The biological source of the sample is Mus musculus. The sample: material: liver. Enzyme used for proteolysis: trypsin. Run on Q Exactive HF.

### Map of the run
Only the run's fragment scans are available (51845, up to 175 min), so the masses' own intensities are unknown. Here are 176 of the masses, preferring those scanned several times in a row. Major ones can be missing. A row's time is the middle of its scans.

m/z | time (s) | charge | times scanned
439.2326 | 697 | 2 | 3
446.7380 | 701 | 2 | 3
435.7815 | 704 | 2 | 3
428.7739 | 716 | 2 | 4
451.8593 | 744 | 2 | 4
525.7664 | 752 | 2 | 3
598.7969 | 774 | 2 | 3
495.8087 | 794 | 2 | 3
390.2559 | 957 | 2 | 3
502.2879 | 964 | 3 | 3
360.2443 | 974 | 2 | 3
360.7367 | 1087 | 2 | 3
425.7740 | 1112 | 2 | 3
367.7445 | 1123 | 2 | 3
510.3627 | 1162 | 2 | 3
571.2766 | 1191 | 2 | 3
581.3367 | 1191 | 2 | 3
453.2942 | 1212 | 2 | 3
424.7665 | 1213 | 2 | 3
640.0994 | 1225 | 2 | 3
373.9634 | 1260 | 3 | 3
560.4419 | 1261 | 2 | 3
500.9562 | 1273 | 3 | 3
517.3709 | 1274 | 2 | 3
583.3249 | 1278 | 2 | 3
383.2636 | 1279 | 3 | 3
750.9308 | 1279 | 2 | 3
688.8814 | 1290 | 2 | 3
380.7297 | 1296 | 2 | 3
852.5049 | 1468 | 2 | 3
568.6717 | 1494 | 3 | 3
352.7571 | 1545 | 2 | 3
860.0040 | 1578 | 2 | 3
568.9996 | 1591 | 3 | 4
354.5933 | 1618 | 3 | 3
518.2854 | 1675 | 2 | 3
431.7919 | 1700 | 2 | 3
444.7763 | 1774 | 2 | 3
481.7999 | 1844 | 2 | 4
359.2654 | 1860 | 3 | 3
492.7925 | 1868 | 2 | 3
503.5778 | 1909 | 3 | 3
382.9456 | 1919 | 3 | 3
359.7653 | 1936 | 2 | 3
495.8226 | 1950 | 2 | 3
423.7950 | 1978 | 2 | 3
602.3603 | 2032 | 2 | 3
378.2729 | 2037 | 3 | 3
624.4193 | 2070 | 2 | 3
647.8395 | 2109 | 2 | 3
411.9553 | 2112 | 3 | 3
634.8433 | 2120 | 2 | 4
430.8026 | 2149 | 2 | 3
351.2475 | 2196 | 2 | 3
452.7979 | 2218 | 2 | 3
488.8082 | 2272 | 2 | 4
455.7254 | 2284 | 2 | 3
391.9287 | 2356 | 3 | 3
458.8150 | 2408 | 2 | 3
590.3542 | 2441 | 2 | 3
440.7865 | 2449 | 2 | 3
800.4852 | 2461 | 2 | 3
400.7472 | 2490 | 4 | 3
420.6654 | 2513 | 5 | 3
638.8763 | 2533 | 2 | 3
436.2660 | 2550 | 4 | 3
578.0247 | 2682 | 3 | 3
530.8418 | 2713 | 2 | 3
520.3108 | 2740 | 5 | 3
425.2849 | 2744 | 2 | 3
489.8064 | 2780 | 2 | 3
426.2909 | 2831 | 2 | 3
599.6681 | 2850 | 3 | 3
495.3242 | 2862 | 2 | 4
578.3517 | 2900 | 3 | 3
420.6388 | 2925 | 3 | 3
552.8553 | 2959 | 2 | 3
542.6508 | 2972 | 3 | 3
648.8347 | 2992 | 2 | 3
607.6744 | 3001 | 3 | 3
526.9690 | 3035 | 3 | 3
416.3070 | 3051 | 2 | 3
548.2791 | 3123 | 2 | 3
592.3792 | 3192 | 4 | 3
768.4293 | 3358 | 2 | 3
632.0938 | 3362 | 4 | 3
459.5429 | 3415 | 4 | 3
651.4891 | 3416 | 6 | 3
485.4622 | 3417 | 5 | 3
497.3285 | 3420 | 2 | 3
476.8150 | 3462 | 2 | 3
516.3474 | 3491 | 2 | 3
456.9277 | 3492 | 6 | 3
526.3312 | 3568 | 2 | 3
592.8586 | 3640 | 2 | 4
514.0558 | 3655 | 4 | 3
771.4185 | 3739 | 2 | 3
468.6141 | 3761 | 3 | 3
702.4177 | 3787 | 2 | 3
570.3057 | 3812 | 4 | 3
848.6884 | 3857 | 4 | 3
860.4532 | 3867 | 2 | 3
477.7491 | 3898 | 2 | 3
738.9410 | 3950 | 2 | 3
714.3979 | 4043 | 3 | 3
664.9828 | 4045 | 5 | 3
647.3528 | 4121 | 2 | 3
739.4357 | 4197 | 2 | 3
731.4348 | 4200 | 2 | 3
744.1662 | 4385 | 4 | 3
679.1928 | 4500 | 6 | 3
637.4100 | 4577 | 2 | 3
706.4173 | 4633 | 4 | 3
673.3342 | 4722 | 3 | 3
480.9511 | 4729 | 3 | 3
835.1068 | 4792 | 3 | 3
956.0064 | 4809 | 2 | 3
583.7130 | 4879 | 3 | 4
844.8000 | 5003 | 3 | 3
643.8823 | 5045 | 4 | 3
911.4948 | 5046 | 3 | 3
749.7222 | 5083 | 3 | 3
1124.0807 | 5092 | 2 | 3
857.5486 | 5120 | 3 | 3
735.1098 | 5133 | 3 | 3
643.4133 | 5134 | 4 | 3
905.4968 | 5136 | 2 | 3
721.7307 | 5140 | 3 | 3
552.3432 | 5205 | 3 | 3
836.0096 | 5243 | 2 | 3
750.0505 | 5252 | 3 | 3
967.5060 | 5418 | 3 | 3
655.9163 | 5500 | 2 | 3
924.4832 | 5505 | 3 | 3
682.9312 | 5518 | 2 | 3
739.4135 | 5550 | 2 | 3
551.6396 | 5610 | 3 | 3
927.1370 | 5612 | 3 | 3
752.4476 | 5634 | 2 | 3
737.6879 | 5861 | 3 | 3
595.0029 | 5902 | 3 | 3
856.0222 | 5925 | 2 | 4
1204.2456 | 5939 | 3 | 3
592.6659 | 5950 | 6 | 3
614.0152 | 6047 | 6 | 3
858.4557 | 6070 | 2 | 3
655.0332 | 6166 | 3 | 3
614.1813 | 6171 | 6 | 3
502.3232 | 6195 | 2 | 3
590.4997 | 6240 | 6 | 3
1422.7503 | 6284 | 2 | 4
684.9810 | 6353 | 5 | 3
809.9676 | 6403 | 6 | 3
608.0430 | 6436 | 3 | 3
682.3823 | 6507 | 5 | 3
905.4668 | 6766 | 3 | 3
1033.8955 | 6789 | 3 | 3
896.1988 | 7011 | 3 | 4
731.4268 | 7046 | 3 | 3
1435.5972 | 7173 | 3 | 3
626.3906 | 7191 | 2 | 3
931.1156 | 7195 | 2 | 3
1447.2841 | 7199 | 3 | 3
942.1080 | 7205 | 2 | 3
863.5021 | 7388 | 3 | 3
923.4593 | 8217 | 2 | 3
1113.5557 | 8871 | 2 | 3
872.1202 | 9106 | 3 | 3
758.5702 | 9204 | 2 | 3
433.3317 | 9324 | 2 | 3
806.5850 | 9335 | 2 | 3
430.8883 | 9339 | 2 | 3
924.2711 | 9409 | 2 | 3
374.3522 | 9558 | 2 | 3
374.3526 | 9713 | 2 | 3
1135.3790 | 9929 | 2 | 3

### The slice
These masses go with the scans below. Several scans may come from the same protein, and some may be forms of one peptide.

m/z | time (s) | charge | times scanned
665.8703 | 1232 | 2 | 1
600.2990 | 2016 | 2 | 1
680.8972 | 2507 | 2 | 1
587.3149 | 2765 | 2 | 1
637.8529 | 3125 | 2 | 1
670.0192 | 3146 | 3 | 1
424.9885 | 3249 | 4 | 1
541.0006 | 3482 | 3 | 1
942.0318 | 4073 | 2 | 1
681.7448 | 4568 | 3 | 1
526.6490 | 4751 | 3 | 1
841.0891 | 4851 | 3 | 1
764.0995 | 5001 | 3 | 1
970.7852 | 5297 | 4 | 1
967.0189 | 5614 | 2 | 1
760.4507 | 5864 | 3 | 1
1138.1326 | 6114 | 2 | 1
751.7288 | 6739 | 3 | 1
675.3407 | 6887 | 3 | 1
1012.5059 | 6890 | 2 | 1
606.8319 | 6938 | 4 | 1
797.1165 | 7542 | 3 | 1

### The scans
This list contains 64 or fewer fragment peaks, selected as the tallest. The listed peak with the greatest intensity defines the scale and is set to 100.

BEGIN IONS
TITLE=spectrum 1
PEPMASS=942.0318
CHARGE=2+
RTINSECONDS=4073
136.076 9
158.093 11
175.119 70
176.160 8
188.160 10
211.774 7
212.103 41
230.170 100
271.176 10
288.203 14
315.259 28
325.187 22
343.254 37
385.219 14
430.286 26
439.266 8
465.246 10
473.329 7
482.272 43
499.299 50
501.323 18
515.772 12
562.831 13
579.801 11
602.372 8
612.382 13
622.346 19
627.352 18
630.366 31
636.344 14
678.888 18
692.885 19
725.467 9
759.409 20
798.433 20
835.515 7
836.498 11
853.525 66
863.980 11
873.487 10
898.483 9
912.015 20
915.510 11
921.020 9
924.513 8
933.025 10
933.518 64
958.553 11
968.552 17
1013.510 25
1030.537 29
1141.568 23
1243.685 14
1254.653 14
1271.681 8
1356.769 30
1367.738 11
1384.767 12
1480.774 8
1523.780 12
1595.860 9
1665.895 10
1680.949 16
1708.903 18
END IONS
Ranked matches:
1) (tmt)-LSAEERDQLLPNLR [very high, 99%]
Peak labels:
  175.119 y1
  288.203 y2
  499.299 y4
  612.382 y5
  725.467 y6
  853.525 y7
  968.552 y8
  562.831 y9^2
  627.352 y10^2
  343.254 b1
  430.286 b2
  501.323 b3
  630.366 b4
  759.409 b5
  915.510 b6
  1030.537 b7
  515.772 b7^2
  579.801 b8^2
  1271.681 b9
  636.344 b9^2
  1384.767 b10
  692.885 b10^2
  1595.860 b12
  798.433 b12^2
  158.093 y1-17
  271.176 y2-17
  385.219 y3-17
  482.272 y4-17
  836.498 y7-17
  1523.780 y13-17
  898.483 b6-17
  1013.510 b7-17
  1141.568 b8-17
  1254.653 b9-17
  1367.738 b10-17
  315.259 a1
  473.329 a3
  602.372 a4
  1243.685 a9
  1356.769 a10
  933.025 p-18^2
  933.518 p-17^2
  212.103 int. PN
  325.187 int. LPN
  230.170 whole tag

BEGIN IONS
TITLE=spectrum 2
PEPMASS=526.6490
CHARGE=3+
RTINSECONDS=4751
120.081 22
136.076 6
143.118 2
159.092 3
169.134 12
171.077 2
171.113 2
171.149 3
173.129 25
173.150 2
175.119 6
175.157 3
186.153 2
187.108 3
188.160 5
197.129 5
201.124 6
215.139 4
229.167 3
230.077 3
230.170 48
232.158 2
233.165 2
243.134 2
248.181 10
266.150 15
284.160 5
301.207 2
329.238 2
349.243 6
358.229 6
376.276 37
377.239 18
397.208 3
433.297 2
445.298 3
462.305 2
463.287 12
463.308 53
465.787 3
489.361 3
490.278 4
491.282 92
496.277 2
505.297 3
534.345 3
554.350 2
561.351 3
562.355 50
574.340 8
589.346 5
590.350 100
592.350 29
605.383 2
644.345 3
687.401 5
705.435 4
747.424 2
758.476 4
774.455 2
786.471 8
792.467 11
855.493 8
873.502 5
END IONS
Ranked matches:
1) (tmt)-FNVPVSLESK(tmt) [very high, 99%]
Peak labels:
  376.276 y1
  463.308 y2
  232.158 y2^2
  592.350 y3
  705.435 y4
  792.467 y5
  377.239 b1
  491.282 b2
  590.350 b3
  687.401 b4
  786.471 b5
  873.502 b6
  445.298 y2-18
  574.340 y3-18
  774.455 y5-18
  855.493 b6-18
  349.243 a1
  463.287 a2
  562.355 a3
  758.476 a5
  169.134 int. VP-28
  173.129 int. SL-28
  187.108 int. VS
  197.129 int. VP
  201.124 int. SL
  215.139 int. LE-28
  243.134 int. LE
  266.150 int. PVS-18
  284.160 int. PVS
  120.081 imm F
  230.170 whole tag

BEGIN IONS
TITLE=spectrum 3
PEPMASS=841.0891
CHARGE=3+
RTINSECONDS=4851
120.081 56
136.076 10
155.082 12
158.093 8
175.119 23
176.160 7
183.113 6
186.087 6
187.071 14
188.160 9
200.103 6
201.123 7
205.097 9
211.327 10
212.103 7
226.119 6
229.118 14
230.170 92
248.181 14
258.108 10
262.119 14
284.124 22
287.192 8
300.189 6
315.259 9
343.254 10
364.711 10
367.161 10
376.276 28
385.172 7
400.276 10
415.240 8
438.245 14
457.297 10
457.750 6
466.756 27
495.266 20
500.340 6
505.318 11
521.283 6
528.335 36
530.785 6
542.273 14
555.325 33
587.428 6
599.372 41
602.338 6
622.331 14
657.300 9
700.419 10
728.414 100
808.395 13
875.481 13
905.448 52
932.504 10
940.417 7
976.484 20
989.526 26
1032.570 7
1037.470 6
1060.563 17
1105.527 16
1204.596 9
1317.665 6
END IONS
Ranked matches:
1) (tmt)-GLGAAEFGGAAGEVEAPGETFAQR [very high, 99%]
Peak labels:
  175.119 y1
  521.283 y4
  622.331 y5
  808.395 y7
  905.448 y8
  976.484 y9
  1105.527 y10
  1204.596 y11
  287.192 b1
  400.276 b2
  457.297 b3
  528.335 b4
  599.372 b5
  728.414 b6
  875.481 b7
  932.504 b8
  989.526 b9
  1060.563 b10
  1317.665 b13
  158.093 y1-17
  500.340 a4
  700.419 a6
  1032.570 a10
  155.082 int. PG
  186.087 int. GGA
  187.071 int. GE
  200.103 int. AQ
  201.123 int. EV-28
  205.097 int. FG
  226.119 int. APG
  229.118 int. EV
  258.108 int. AGE
  262.119 int. FGG
  284.124 int. PGE
  385.172 int. PGET
  120.081 imm F
  230.170 whole tag

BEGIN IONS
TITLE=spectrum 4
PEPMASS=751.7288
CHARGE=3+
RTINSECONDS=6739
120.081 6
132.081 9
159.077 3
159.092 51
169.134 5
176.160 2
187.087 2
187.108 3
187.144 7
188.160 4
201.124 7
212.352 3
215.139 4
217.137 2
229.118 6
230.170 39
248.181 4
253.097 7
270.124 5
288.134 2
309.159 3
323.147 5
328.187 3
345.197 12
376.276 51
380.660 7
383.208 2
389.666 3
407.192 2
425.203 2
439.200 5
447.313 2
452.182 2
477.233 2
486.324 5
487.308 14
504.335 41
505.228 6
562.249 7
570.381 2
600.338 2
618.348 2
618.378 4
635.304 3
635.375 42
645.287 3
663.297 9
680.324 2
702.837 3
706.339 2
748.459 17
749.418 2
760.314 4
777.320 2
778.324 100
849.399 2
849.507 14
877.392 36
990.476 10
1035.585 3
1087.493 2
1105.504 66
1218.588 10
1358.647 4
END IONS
Ranked matches:
1) (tmt)-DC(cam)GTDVLDLWTLMQK(tmt) [very high, 99%]
Peak labels:
  376.276 y1
  504.335 y2
  635.375 y3
  748.459 y4
  849.507 y5
  1035.585 y6
  345.197 b1
  505.228 b2
  562.249 b3
  663.297 b4
  778.324 b5
  877.392 b6
  990.476 b7
  1105.504 b8
  1218.588 b9
  486.324 y2-18
  487.308 y2-17
  618.348 y3-17
  645.287 b4-18
  760.314 b5-18
  1087.493 b8-18
  477.233 a2
  635.304 a4
  849.399 a6
  159.077 int. GT
  187.144 int. TL-28
  201.124 int. LD-28
  215.139 int. TL
  229.118 int. LD
  270.124 int. WT-18
  288.134 int. WT
  328.187 int. DVL
  159.092 imm W
  230.170 whole tag

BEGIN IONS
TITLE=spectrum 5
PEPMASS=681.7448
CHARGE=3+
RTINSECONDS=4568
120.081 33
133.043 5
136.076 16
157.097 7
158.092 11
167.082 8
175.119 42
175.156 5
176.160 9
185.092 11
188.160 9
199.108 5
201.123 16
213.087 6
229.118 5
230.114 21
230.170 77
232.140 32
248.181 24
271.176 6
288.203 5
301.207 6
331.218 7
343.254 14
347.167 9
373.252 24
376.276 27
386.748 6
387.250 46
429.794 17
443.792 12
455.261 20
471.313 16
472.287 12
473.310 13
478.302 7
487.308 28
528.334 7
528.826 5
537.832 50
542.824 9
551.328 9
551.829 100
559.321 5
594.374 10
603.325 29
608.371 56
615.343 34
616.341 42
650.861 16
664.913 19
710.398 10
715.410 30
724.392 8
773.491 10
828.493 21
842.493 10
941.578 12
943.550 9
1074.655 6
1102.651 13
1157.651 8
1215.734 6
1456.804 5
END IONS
Ranked matches:
1) (tmt)-K(tmt)GEISELLVGSPSIR [very high, 99%]
Peak labels:
  175.119 y1
  288.203 y2
  472.287 y4
  559.321 y5
  616.341 y6
  715.410 y7
  828.493 y8
  941.578 y9
  1157.651 y11
  1456.804 y14
  773.491 b3
  387.250 b3^2
  443.792 b4^2
  487.308 b5^2
  1102.651 b6
  551.829 b6^2
  1215.734 b7
  608.371 b7^2
  664.913 b8^2
  158.092 y1-17
  271.176 y2-17
  455.261 y4-17
  478.302 b5-18^2
  542.824 b6-18^2
  1074.655 a6
  157.097 int. VG
  167.082 int. SP-18
  185.092 int. SP
  201.123 int. IS
  230.170 whole tag

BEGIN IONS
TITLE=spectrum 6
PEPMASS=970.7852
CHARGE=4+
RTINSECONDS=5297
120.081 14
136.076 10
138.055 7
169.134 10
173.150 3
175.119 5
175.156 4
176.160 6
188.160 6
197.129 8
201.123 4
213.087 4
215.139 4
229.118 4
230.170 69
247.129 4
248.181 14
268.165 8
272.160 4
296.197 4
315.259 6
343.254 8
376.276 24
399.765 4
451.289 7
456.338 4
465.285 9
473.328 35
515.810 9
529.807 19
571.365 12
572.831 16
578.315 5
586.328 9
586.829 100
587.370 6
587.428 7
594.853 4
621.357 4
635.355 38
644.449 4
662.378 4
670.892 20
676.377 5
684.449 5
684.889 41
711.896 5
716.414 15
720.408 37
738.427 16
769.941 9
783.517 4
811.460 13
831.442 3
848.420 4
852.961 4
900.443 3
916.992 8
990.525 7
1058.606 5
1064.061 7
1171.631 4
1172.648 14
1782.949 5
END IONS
Ranked matches:
1) (tmt)-K(tmt)GPGMENPVAVTIFFGANDSSLK(tmt)DENPK(tmt) selected as M+1 [very high, 99%]
Peak labels:
  376.276 y1
  473.328 y2
  587.370 y3
  716.414 y4
  831.442 y5
  594.853 y6^2
  738.427 y9^2
  852.961 y11^2
  916.992 y13^2
  990.525 y14^2
  1064.061 y15^2
  587.428 b1
  644.449 b2
  399.765 b4^2
  465.285 b5^2
  1058.606 b6
  529.807 b6^2
  1172.648 b7
  586.829 b7^2
  635.355 b8^2
  684.889 b9^2
  720.408 b10^2
  769.941 b11^2
  578.315 b7-17^2
  676.377 b9-17^2
  711.896 b10-17^2
  811.460 b12-18^2
  169.134 int. PV-28
  197.129 int. PV
  201.123 int. VT
  215.139 int. TI
  268.165 int. PVA
  272.160 int. AVT
  120.081 imm F
  230.170 whole tag

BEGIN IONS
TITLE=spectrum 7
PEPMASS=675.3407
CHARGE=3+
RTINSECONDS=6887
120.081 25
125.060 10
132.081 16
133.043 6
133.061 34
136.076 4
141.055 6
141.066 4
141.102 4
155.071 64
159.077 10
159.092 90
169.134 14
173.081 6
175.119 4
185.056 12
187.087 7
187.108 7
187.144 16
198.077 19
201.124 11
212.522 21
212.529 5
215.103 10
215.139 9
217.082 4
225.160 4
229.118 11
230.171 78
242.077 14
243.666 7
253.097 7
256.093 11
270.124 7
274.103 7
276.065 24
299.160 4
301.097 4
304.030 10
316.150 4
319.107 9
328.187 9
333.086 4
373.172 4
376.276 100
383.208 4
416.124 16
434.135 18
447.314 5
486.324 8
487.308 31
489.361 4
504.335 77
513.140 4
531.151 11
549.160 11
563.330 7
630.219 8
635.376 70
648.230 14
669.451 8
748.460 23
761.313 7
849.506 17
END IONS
Relative to scan 4, this peptide measures about 229.16 Da lighter. The peaks in common include that scan's y1, y2, y3, y4 and y5. Shifted by that mass: scan 4's b2 to 276.065, b3 to 333.086, b4 to 434.135, b5 to 549.160, b6 to 648.230.
Ranked matches:
1) DC(cam)GTDVLDLWTLMQK(tmt) [very high, 99%]
Peak labels:
  376.276 y1
  504.335 y2
  635.376 y3
  748.460 y4
  849.506 y5
  276.065 b2
  333.086 b3
  434.135 b4
  549.160 b5
  648.230 b6
  761.313 b7
  486.324 y2-18
  487.308 y2-17
  416.124 b4-18
  531.151 b5-18
  630.219 b6-18
  141.066 int. GT-18
  159.077 int. GT
  187.108 int. DV-28
  187.144 int. TL-28
  201.124 int. LD-28
  215.103 int. DV
  215.139 int. TL
  217.082 int. TD
  229.118 int. LD
  256.093 int. GTD-18
  274.103 int. GTD
  301.097 int. C(cam)GT-18
  316.150 int. TDV
  319.107 int. C(cam)GT
  328.187 int. DVL
  373.172 int. GTDV
  133.043 imm C(cam)
  159.092 imm W
  230.171 whole tag

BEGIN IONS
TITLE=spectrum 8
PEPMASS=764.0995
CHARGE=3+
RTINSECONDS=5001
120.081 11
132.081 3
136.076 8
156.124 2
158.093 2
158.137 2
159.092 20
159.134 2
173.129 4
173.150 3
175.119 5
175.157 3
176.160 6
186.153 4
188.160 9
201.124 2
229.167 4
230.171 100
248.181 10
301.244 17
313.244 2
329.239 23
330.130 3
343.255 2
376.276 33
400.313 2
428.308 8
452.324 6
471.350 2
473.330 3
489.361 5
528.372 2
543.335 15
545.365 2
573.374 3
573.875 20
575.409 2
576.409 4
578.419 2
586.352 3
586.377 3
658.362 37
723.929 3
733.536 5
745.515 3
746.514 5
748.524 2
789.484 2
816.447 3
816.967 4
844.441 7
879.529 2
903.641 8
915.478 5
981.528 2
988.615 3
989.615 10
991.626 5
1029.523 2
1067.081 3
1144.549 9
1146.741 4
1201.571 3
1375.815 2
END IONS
Ranked matches:
1) (tmt)-VVDDWANDGWGLK(tmt)K(tmt) [very high, 99%]
Peak labels:
  376.276 y1
  733.536 y2
  903.641 y4
  452.324 y4^2
  545.365 y5^2
  1146.741 y6
  573.875 y6^2
  1375.815 y8
  723.929 y9^2
  816.967 y10^2
  981.528 y13^2
  329.239 b1
  428.308 b2
  543.335 b3
  658.362 b4
  844.441 b5
  915.478 b6
  1029.523 b7
  1144.549 b8
  1201.571 b9
  301.244 a1
  400.313 a2
  816.447 a5
  330.130 int. VDD
  471.350 int. LK(tmt)
  528.372 int. GLK(tmt)
  159.092 imm W
  230.171 whole tag

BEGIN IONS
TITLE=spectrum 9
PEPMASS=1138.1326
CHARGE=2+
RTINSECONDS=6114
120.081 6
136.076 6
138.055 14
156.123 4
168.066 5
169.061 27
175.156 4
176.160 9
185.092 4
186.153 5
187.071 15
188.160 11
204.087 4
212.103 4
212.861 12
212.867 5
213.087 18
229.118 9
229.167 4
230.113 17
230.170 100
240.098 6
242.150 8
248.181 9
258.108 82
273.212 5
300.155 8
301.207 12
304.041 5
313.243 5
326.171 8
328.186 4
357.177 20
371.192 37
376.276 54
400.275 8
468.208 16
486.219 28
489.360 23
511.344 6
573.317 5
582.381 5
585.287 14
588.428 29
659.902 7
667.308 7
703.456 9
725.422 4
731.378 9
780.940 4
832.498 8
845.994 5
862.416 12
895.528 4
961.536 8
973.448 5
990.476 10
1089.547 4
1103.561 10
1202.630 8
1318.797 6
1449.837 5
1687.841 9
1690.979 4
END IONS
Ranked matches:
1) (ac)-SGALDVLQMK(tmt)EEDVLK(tmt) [very high, 99%]
Peak labels:
  376.276 y1
  489.360 y2
  588.428 y3
  703.456 y4
  832.498 y5
  961.536 y6
  1318.797 y7
  1449.837 y8
  725.422 y8^2
  1690.979 y10
  845.994 y10^2
  895.528 y11^2
  187.071 b2
  258.108 b3
  371.192 b4
  486.219 b5
  585.287 b6
  1687.841 b13
  780.940 y9-17^2
  169.061 b2-18
  240.098 b3-18
  468.208 b5-18
  230.113 a3
  229.118 int. LD
  242.150 int. LQ
  300.155 int. ALD
  328.186 int. LDV
  357.177 int. GALD
  731.378 int. K(tmt)EED
  230.170 whole tag

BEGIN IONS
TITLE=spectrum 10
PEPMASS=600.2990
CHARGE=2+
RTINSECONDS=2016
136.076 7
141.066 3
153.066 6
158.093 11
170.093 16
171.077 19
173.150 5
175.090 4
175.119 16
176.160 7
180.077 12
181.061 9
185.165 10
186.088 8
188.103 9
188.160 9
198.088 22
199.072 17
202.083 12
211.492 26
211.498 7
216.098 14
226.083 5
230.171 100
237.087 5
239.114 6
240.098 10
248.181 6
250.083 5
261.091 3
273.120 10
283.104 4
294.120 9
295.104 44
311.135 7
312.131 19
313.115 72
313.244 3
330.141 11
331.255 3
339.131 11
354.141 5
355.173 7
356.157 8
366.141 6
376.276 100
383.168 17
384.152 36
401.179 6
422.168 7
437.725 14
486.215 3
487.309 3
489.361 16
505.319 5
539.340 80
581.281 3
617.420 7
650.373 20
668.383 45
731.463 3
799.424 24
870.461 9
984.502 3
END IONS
Ranked matches:
1) QSNAMEYK(tmt) [very high, 99%]
Peak labels:
  376.276 y1
  539.340 y2
  668.383 y3
  799.424 y4
  870.461 y5
  984.502 y6
  216.098 b2
  330.141 b3
  401.179 b4
  650.373 y3-18
  198.088 b2-18
  199.072 b2-17
  312.131 b3-18
  313.115 b3-17
  383.168 b4-18
  384.152 b4-17
  188.103 a2
  158.093 int. NA-28
  186.088 int. NA
  202.083 int. SN
  261.091 int. ME
  273.120 int. SNA
  136.076 imm Y
  230.171 whole tag

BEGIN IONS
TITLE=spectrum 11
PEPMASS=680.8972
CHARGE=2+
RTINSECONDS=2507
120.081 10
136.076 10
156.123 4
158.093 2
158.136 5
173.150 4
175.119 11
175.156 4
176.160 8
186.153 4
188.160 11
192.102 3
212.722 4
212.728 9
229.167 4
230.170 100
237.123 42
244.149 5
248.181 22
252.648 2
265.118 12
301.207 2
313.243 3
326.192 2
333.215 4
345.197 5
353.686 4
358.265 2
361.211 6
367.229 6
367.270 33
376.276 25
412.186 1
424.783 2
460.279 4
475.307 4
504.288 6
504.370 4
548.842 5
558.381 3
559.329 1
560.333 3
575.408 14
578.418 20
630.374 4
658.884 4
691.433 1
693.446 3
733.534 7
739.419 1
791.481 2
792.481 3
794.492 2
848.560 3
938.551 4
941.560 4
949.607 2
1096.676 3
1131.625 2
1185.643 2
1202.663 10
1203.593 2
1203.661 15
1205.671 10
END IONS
Ranked matches:
1) TYFTDK(tmt)K(tmt) [very high, 99%]
Peak labels:
  376.276 y1
  733.534 y2
  848.560 y3
  949.607 y4
  475.307 y4^2
  1096.676 y5
  548.842 y5^2
  630.374 y6^2
  265.118 b2
  412.186 b3
  358.265 y1-18
  237.123 a2
  120.081 imm F
  136.076 imm Y
  230.170 whole tag

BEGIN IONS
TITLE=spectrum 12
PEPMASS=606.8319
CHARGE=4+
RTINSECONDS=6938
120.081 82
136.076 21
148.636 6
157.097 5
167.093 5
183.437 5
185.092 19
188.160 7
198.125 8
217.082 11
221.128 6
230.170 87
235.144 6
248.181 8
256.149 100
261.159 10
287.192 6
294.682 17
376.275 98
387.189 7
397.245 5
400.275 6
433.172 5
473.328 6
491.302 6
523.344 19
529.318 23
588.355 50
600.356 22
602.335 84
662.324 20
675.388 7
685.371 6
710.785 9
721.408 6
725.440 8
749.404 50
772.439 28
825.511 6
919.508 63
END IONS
Ranked matches:
1) (tmt)-GLSDFLGVISDTFAPSPDK(tmt) [very high, 99%]
Peak labels:
  376.275 y1
  491.302 y2
  588.355 y3
  294.682 y3^2
  675.388 y4
  772.439 y5
  287.192 b1
  400.275 b2
  602.335 b4
  749.404 b5
  919.508 b7
  721.408 a5
  157.097 int. GV
  185.092 int. PS
  217.082 int. DT
  261.159 int. FL
  120.081 imm F
  230.170 whole tag

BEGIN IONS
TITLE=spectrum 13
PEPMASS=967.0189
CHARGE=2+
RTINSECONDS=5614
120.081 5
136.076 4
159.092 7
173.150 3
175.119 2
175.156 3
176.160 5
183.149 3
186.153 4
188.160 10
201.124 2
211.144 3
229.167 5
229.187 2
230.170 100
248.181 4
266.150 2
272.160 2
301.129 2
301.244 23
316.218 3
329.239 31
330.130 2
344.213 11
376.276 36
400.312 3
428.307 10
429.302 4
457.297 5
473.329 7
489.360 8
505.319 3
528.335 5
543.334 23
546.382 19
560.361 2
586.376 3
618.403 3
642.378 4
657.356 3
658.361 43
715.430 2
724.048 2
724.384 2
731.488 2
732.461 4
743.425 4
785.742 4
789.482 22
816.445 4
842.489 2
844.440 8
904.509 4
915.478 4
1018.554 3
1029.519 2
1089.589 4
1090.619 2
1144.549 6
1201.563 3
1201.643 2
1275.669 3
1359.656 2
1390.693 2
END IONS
Relative to scan 8, this peptide measures about 357.25 Da lighter. The peaks in common include that scan's b3, b4, b5, b6, b7, b8, b9 and y1. Shifted by that mass: scan 8's y4 to 546.382 (y3 here), y6 to 789.482 (y5 here), y8 to 1018.554 (y7 here).
Ranked matches:
1) (tmt)-VVDDWANDGWGLK(tmt) [very high, 99%]
Peak labels:
  376.276 y1
  489.360 y2
  546.382 y3
  732.461 y4
  789.482 y5
  904.509 y6
  1018.554 y7
  1089.589 y8
  1275.669 y9
  1390.693 y10
  329.239 b1
  428.307 b2
  543.334 b3
  658.361 b4
  844.440 b5
  915.478 b6
  1029.519 b7
  1144.549 b8
  1201.563 b9
  715.430 y4-17
  301.244 a1
  400.312 a2
  816.445 a5
  301.129 int. GWG
  330.130 int. VDD
  159.092 imm W
  230.170 whole tag

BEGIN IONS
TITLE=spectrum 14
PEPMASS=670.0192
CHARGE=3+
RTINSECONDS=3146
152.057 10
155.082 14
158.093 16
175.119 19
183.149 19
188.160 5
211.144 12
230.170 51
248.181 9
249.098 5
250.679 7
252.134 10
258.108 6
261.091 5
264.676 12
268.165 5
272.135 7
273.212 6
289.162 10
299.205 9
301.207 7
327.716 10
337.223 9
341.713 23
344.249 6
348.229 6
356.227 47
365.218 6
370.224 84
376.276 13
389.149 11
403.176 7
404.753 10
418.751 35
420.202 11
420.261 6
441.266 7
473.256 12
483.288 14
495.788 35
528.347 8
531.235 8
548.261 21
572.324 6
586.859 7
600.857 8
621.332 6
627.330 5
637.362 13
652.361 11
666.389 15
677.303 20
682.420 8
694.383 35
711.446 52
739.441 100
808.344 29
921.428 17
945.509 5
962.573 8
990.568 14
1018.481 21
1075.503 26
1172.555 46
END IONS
Ranked matches:
1) (tmt)-R(me2)GGPGGPPGPLMEQMGGR [high, 85%]
2) other [very low, 15%]
Peak labels:
  175.119 y1
  289.162 y3
  420.202 y4
  548.261 y5
  677.303 y6
  808.344 y7
  921.428 y8
  1018.481 y9
  1075.503 y10
  1172.555 y11
  528.347 b3
  264.676 b3^2
  682.420 b5
  341.713 b5^2
  739.441 b6
  370.224 b6^2
  418.751 b7^2
  990.568 b9
  495.788 b9^2
  600.857 b11^2
  158.093 y1-17
  272.135 y3-17
  403.176 y4-17
  531.235 y5-17
  711.446 a6
  962.573 a9
  155.082 int. GP
  183.149 int. PL-28
  211.144 int. PL
  252.134 int. GPP
  258.108 int. EQ
  261.091 int. ME
  268.165 int. GPL
  365.218 int. PGPL
  389.149 int. MEQ
  230.170 whole tag

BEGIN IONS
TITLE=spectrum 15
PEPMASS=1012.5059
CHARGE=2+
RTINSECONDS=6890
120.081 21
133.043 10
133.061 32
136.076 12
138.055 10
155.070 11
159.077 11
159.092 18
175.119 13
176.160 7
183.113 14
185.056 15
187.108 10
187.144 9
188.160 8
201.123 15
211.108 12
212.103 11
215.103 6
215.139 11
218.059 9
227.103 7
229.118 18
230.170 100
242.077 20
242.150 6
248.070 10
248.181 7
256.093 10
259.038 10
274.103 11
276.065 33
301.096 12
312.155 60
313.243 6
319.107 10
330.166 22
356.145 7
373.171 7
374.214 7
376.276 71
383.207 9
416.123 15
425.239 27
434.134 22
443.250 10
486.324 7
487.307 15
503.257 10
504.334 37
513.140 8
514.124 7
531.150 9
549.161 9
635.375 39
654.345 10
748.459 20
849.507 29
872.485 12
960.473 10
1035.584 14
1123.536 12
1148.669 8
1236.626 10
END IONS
Same neutral mass as scan 7, at another charge and at about the same time. The peaks in common include scan 7's b2, b4, b5, y1, y2, y3, y4 and y5.
Ranked matches:
1) DC(cam)GTDVLDLWTLMQK(tmt) [very high, 99%]
Peak labels:
  376.276 y1
  504.334 y2
  635.375 y3
  748.459 y4
  849.507 y5
  1035.584 y6
  1148.669 y7
  276.065 b2
  434.134 b4
  549.161 b5
  486.324 y2-18
  487.307 y2-17
  416.123 b4-18
  531.150 b5-18
  248.070 a2
  256.093 int. GTD-18
  274.103 int. GTD
  301.096 int. C(cam)GT-18
  319.107 int. C(cam)GT
  373.171 int. GTDV
  133.043 imm C(cam)
  159.092 imm W
  230.170 whole tag

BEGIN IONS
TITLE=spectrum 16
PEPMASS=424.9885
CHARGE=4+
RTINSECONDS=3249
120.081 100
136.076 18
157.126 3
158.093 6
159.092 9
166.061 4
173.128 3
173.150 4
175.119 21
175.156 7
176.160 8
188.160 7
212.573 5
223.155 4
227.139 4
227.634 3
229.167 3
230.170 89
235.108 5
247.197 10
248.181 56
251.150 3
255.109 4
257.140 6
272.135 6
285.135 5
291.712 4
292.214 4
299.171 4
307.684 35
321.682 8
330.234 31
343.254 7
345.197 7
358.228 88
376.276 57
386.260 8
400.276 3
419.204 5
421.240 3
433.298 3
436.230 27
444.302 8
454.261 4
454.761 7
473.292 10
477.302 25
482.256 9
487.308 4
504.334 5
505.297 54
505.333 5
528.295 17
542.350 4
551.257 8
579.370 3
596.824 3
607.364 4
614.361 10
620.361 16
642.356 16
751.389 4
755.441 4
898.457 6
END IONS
Ranked matches:
1) (tmt)-QFHFK(tmt)DFNR [very high, 99%]
Peak labels:
  175.119 y1
  436.230 y3
  551.257 y4
  454.761 y5^2
  528.295 y6^2
  596.824 y7^2
  358.228 b1
  505.297 b2
  642.356 b3
  321.682 b3^2
  421.240 b6^3
  158.093 y1-17
  272.135 y2-17
  419.204 y3-17
  330.234 a1
  477.302 a2
  614.361 a3
  257.140 int. FH-28
  285.135 int. FH
  473.292 int. K(tmt)D
  505.333 int. FK(tmt)
  620.361 int. FK(tmt)D
  120.081 imm F
  230.170 whole tag

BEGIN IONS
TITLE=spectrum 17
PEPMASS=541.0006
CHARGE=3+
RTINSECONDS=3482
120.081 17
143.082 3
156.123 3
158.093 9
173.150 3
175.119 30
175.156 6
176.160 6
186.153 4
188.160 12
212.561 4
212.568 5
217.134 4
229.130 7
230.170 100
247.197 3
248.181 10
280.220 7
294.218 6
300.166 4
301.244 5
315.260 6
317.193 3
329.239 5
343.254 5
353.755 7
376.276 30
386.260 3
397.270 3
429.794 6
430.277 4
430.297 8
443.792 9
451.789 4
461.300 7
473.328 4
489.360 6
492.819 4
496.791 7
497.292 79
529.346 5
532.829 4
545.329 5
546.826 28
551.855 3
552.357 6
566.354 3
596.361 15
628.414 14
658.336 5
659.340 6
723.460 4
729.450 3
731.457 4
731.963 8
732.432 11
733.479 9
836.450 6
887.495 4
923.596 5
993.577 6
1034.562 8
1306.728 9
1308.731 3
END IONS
Ranked matches:
1) (tmt)-K(tmt)FSGDVVLAAR [very high, 99%]
Peak labels:
  175.119 y1
  317.193 y3
  430.277 y4
  529.346 y5
  628.414 y6
  887.495 y9
  1034.562 y10
  294.218 b1^2
  993.577 b5
  497.292 b5^2
  546.826 b6^2
  596.361 b7^2
  158.093 y1-17
  229.130 y2-17
  300.166 y3-17
  120.081 imm F
  230.170 whole tag

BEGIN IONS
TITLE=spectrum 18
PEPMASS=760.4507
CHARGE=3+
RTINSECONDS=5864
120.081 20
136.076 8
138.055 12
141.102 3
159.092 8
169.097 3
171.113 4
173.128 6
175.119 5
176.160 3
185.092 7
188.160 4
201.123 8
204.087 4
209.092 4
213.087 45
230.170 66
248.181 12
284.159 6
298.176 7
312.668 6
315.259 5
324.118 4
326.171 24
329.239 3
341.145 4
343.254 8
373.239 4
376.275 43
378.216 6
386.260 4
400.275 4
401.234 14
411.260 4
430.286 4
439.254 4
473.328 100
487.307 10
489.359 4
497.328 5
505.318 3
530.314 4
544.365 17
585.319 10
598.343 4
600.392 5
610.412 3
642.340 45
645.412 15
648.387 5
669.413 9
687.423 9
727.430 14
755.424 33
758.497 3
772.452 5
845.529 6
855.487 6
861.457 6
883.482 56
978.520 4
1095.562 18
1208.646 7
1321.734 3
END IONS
Ranked matches:
1) (tmt)-GNPSGIQPDLLISLTAPK(tmt) [very high, 99%]
Peak labels:
  376.275 y1
  473.328 y2
  544.365 y3
  645.412 y4
  758.497 y5
  845.529 y6
  401.234 b2
  585.319 b4
  642.340 b5
  755.424 b6
  883.482 b7
  1095.562 b9
  1208.646 b10
  1321.734 b11
  373.239 a2
  727.430 a6
  855.487 a7
  141.102 int. AP-28
  169.097 int. AP
  171.113 int. GI
  173.128 int. IS-28
  185.092 int. PS
  201.123 int. IS
  213.087 int. PD
  326.171 int. PDL
  341.145 int. QPD
  439.254 int. PDLL
  230.170 whole tag

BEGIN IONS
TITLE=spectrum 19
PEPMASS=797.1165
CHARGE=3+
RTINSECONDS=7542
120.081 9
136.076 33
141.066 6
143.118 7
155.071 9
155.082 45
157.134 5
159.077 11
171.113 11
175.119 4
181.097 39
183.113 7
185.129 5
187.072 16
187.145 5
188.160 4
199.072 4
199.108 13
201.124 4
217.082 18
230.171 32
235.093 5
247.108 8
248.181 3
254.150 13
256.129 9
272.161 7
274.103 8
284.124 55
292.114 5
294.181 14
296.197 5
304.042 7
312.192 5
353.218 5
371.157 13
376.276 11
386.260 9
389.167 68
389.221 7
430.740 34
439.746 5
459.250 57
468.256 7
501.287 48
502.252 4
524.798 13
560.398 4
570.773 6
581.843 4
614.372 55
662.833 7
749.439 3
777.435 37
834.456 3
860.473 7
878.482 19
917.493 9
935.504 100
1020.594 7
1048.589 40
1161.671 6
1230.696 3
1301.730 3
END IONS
Ranked matches:
1) (tmt)-GVDIYTGLLSALASVPTLPGES [high, 90%]
Peak labels:
  235.093 y2
  292.114 y3
  389.167 y4
  502.252 y5
  386.260 b2
  501.287 b3
  614.372 b4
  777.435 b5
  878.482 b6
  935.504 b7
  1048.589 b8
  1161.671 b9
  217.082 y2-18
  274.103 y3-18
  371.157 y4-18
  860.473 b6-18
  917.493 b7-18
  1230.696 b10-18
  1301.730 b11-18
  749.439 a5
  1020.594 a8
  141.066 int. TG-18
  143.118 int. GL-28
  155.082 int. PG
  157.134 int. AL-28
  159.077 int. TG
  171.113 int. GL
  181.097 int. PT-18
  183.113 int. LS-18
  185.129 int. AL
  187.072 int. GE
  199.108 int. PT
  201.124 int. LS
  254.150 int. TGL-18
  272.161 int. TGL
  284.124 int. PGE
  294.181 int. PTL-18
  312.192 int. PTL
  136.076 imm Y
  230.171 whole tag

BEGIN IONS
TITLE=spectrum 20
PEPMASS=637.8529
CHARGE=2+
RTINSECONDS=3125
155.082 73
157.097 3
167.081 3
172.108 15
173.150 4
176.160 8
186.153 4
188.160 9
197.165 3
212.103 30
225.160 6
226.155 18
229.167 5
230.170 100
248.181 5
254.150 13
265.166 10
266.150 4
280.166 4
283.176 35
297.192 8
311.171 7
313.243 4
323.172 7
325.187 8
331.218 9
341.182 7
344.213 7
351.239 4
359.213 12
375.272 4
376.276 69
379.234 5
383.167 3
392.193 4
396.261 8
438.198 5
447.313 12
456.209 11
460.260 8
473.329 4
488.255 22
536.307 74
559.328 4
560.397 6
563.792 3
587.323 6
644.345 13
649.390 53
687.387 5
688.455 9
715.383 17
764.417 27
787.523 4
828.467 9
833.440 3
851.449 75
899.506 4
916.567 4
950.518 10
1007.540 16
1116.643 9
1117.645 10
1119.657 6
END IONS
Ranked matches: no reliable match

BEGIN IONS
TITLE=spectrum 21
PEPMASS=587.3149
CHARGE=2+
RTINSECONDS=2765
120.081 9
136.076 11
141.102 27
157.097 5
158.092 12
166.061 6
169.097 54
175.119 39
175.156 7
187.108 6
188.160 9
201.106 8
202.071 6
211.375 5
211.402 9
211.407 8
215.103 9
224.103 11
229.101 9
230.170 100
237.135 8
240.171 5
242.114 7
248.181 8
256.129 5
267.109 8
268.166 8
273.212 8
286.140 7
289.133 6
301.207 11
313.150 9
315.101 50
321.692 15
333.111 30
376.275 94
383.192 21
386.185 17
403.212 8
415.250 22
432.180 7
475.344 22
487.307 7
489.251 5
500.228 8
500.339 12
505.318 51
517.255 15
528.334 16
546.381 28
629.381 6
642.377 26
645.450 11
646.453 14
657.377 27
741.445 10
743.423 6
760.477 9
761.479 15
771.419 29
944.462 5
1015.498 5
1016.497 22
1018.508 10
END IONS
Ranked matches:
1) (tmt)-ANLENPMR [very high, 99%]
Peak labels:
  175.119 y1
  403.212 y3
  517.255 y4
  301.207 b1
  415.250 b2
  528.334 b3
  657.377 b4
  771.419 b5
  158.092 y1-17
  289.133 y2-17
  386.185 y3-17
  500.228 y4-17
  273.212 a1
  500.339 a3
  629.381 a4
  743.423 a5
  230.170 whole tag

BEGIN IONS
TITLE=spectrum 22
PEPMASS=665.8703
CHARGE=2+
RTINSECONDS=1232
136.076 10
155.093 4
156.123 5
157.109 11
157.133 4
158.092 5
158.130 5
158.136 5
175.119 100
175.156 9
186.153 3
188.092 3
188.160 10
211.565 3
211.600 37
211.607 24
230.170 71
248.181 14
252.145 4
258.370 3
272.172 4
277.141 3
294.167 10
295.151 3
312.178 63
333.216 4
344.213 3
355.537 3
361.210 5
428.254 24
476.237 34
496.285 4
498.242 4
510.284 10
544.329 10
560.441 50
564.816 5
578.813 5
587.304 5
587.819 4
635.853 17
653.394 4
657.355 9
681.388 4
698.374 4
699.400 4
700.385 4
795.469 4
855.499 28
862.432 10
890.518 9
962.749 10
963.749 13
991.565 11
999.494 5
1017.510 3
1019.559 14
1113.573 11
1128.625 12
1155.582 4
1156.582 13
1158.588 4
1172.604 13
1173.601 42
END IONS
Ranked matches:
1) (tmt)-MDK(tmt)GEHR [very high, 99%]
Peak labels:
  175.119 y1
  312.178 y2
  498.242 y4
  855.499 y5
  428.254 y5^2
  361.210 b1
  476.237 b2
  890.518 b4
  1019.559 b5
  510.284 b5^2
  578.813 b6^2
  157.109 y1-18
  158.092 y1-17
  294.167 y2-18
  295.151 y2-17
  333.216 a1
  991.565 a5
  657.355 p-17^2
  544.329 int. K(tmt)GE
  681.388 int. K(tmt)GEH
  230.170 whole tag

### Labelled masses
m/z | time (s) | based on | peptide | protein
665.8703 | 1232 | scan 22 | (tmt)-MDK(tmt)GEHR | Ewsr1
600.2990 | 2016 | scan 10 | QSNAMEYK(tmt) | Canx
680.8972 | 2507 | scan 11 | TYFTDK(tmt)K(tmt) | Canx
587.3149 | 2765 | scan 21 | (tmt)-ANLENPMR | Pdhx
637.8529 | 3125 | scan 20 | no label | -
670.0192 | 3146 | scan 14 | (tmt)-R(me2)GGPGGPPGPLMEQMGGR | Ewsr1
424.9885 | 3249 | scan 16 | (tmt)-QFHFK(tmt)DFNR | Pcbd1
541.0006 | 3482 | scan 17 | (tmt)-K(tmt)FSGDVVLAAR | Cbr1
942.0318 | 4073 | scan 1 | (tmt)-LSAEERDQLLPNLR | Pcbd1
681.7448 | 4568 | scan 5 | (tmt)-K(tmt)GEISELLVGSPSIR | Bsdc1
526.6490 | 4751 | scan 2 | (tmt)-FNVPVSLESK(tmt) | Sarnp
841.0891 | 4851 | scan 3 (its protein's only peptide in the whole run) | (tmt)-GLGAAEFGGAAGEVEAPGETFAQR | Polr2m (rests on one peptide)
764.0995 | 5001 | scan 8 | (tmt)-VVDDWANDGWGLK(tmt)K(tmt) | Canx
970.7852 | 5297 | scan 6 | (tmt)-K(tmt)GPGMENPVAVTIFFGANDSSLK(tmt)DENPK(tmt) selected as M+1 | Iah1
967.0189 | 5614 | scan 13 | (tmt)-VVDDWANDGWGLK(tmt) | Canx
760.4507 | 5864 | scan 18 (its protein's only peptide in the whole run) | (tmt)-GNPSGIQPDLLISLTAPK(tmt) | Naxe (rests on one peptide)
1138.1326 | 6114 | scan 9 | (ac)-SGALDVLQMK(tmt)EEDVLK(tmt) | Rpsa
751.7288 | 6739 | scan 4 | (tmt)-DC(cam)GTDVLDLWTLMQK(tmt) | Iah1
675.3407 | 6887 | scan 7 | DC(cam)GTDVLDLWTLMQK(tmt) | Iah1
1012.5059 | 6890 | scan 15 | DC(cam)GTDVLDLWTLMQK(tmt) | Iah1
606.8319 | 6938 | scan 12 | (tmt)-GLSDFLGVISDTFAPSPDK(tmt) | Bsdc1
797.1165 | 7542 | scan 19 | (tmt)-GVDIYTGLLSALASVPTLPGES | Acy1

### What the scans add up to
- Scans 1 and 16: 2 peptides of Pterin-4-alpha-carbinolamine dehydratase (Pcbd1, P61458). These scans cover residues 8-21 and 37-45 of its 104 residues.
- Scans 4, 6, 7 and 15: 2 peptides of Isoamyl acetate-hydrolyzing esterase 1 homolog (Iah1, Q9DB29). These scans cover residues 72-99 and 172-186 of its 249 residues.
- Scans 5 and 12: 2 peptides of BSD domain-containing protein 1 (Bsdc1, Q80Y55). These scans cover residues 77-95 and 156-170 of its 427 residues.
- Scans 8, 10, 11 and 13: 4 peptides of Calnexin (Canx, P35564). These scans cover residues 229-235, 447-460 and 509-516 of its 591 residues.
- Scans 14 and 22: 2 peptides of RNA-binding protein EWS (Ewsr1, Q61545). These scans cover residues 614-631 and 641-647 of its 655 residues.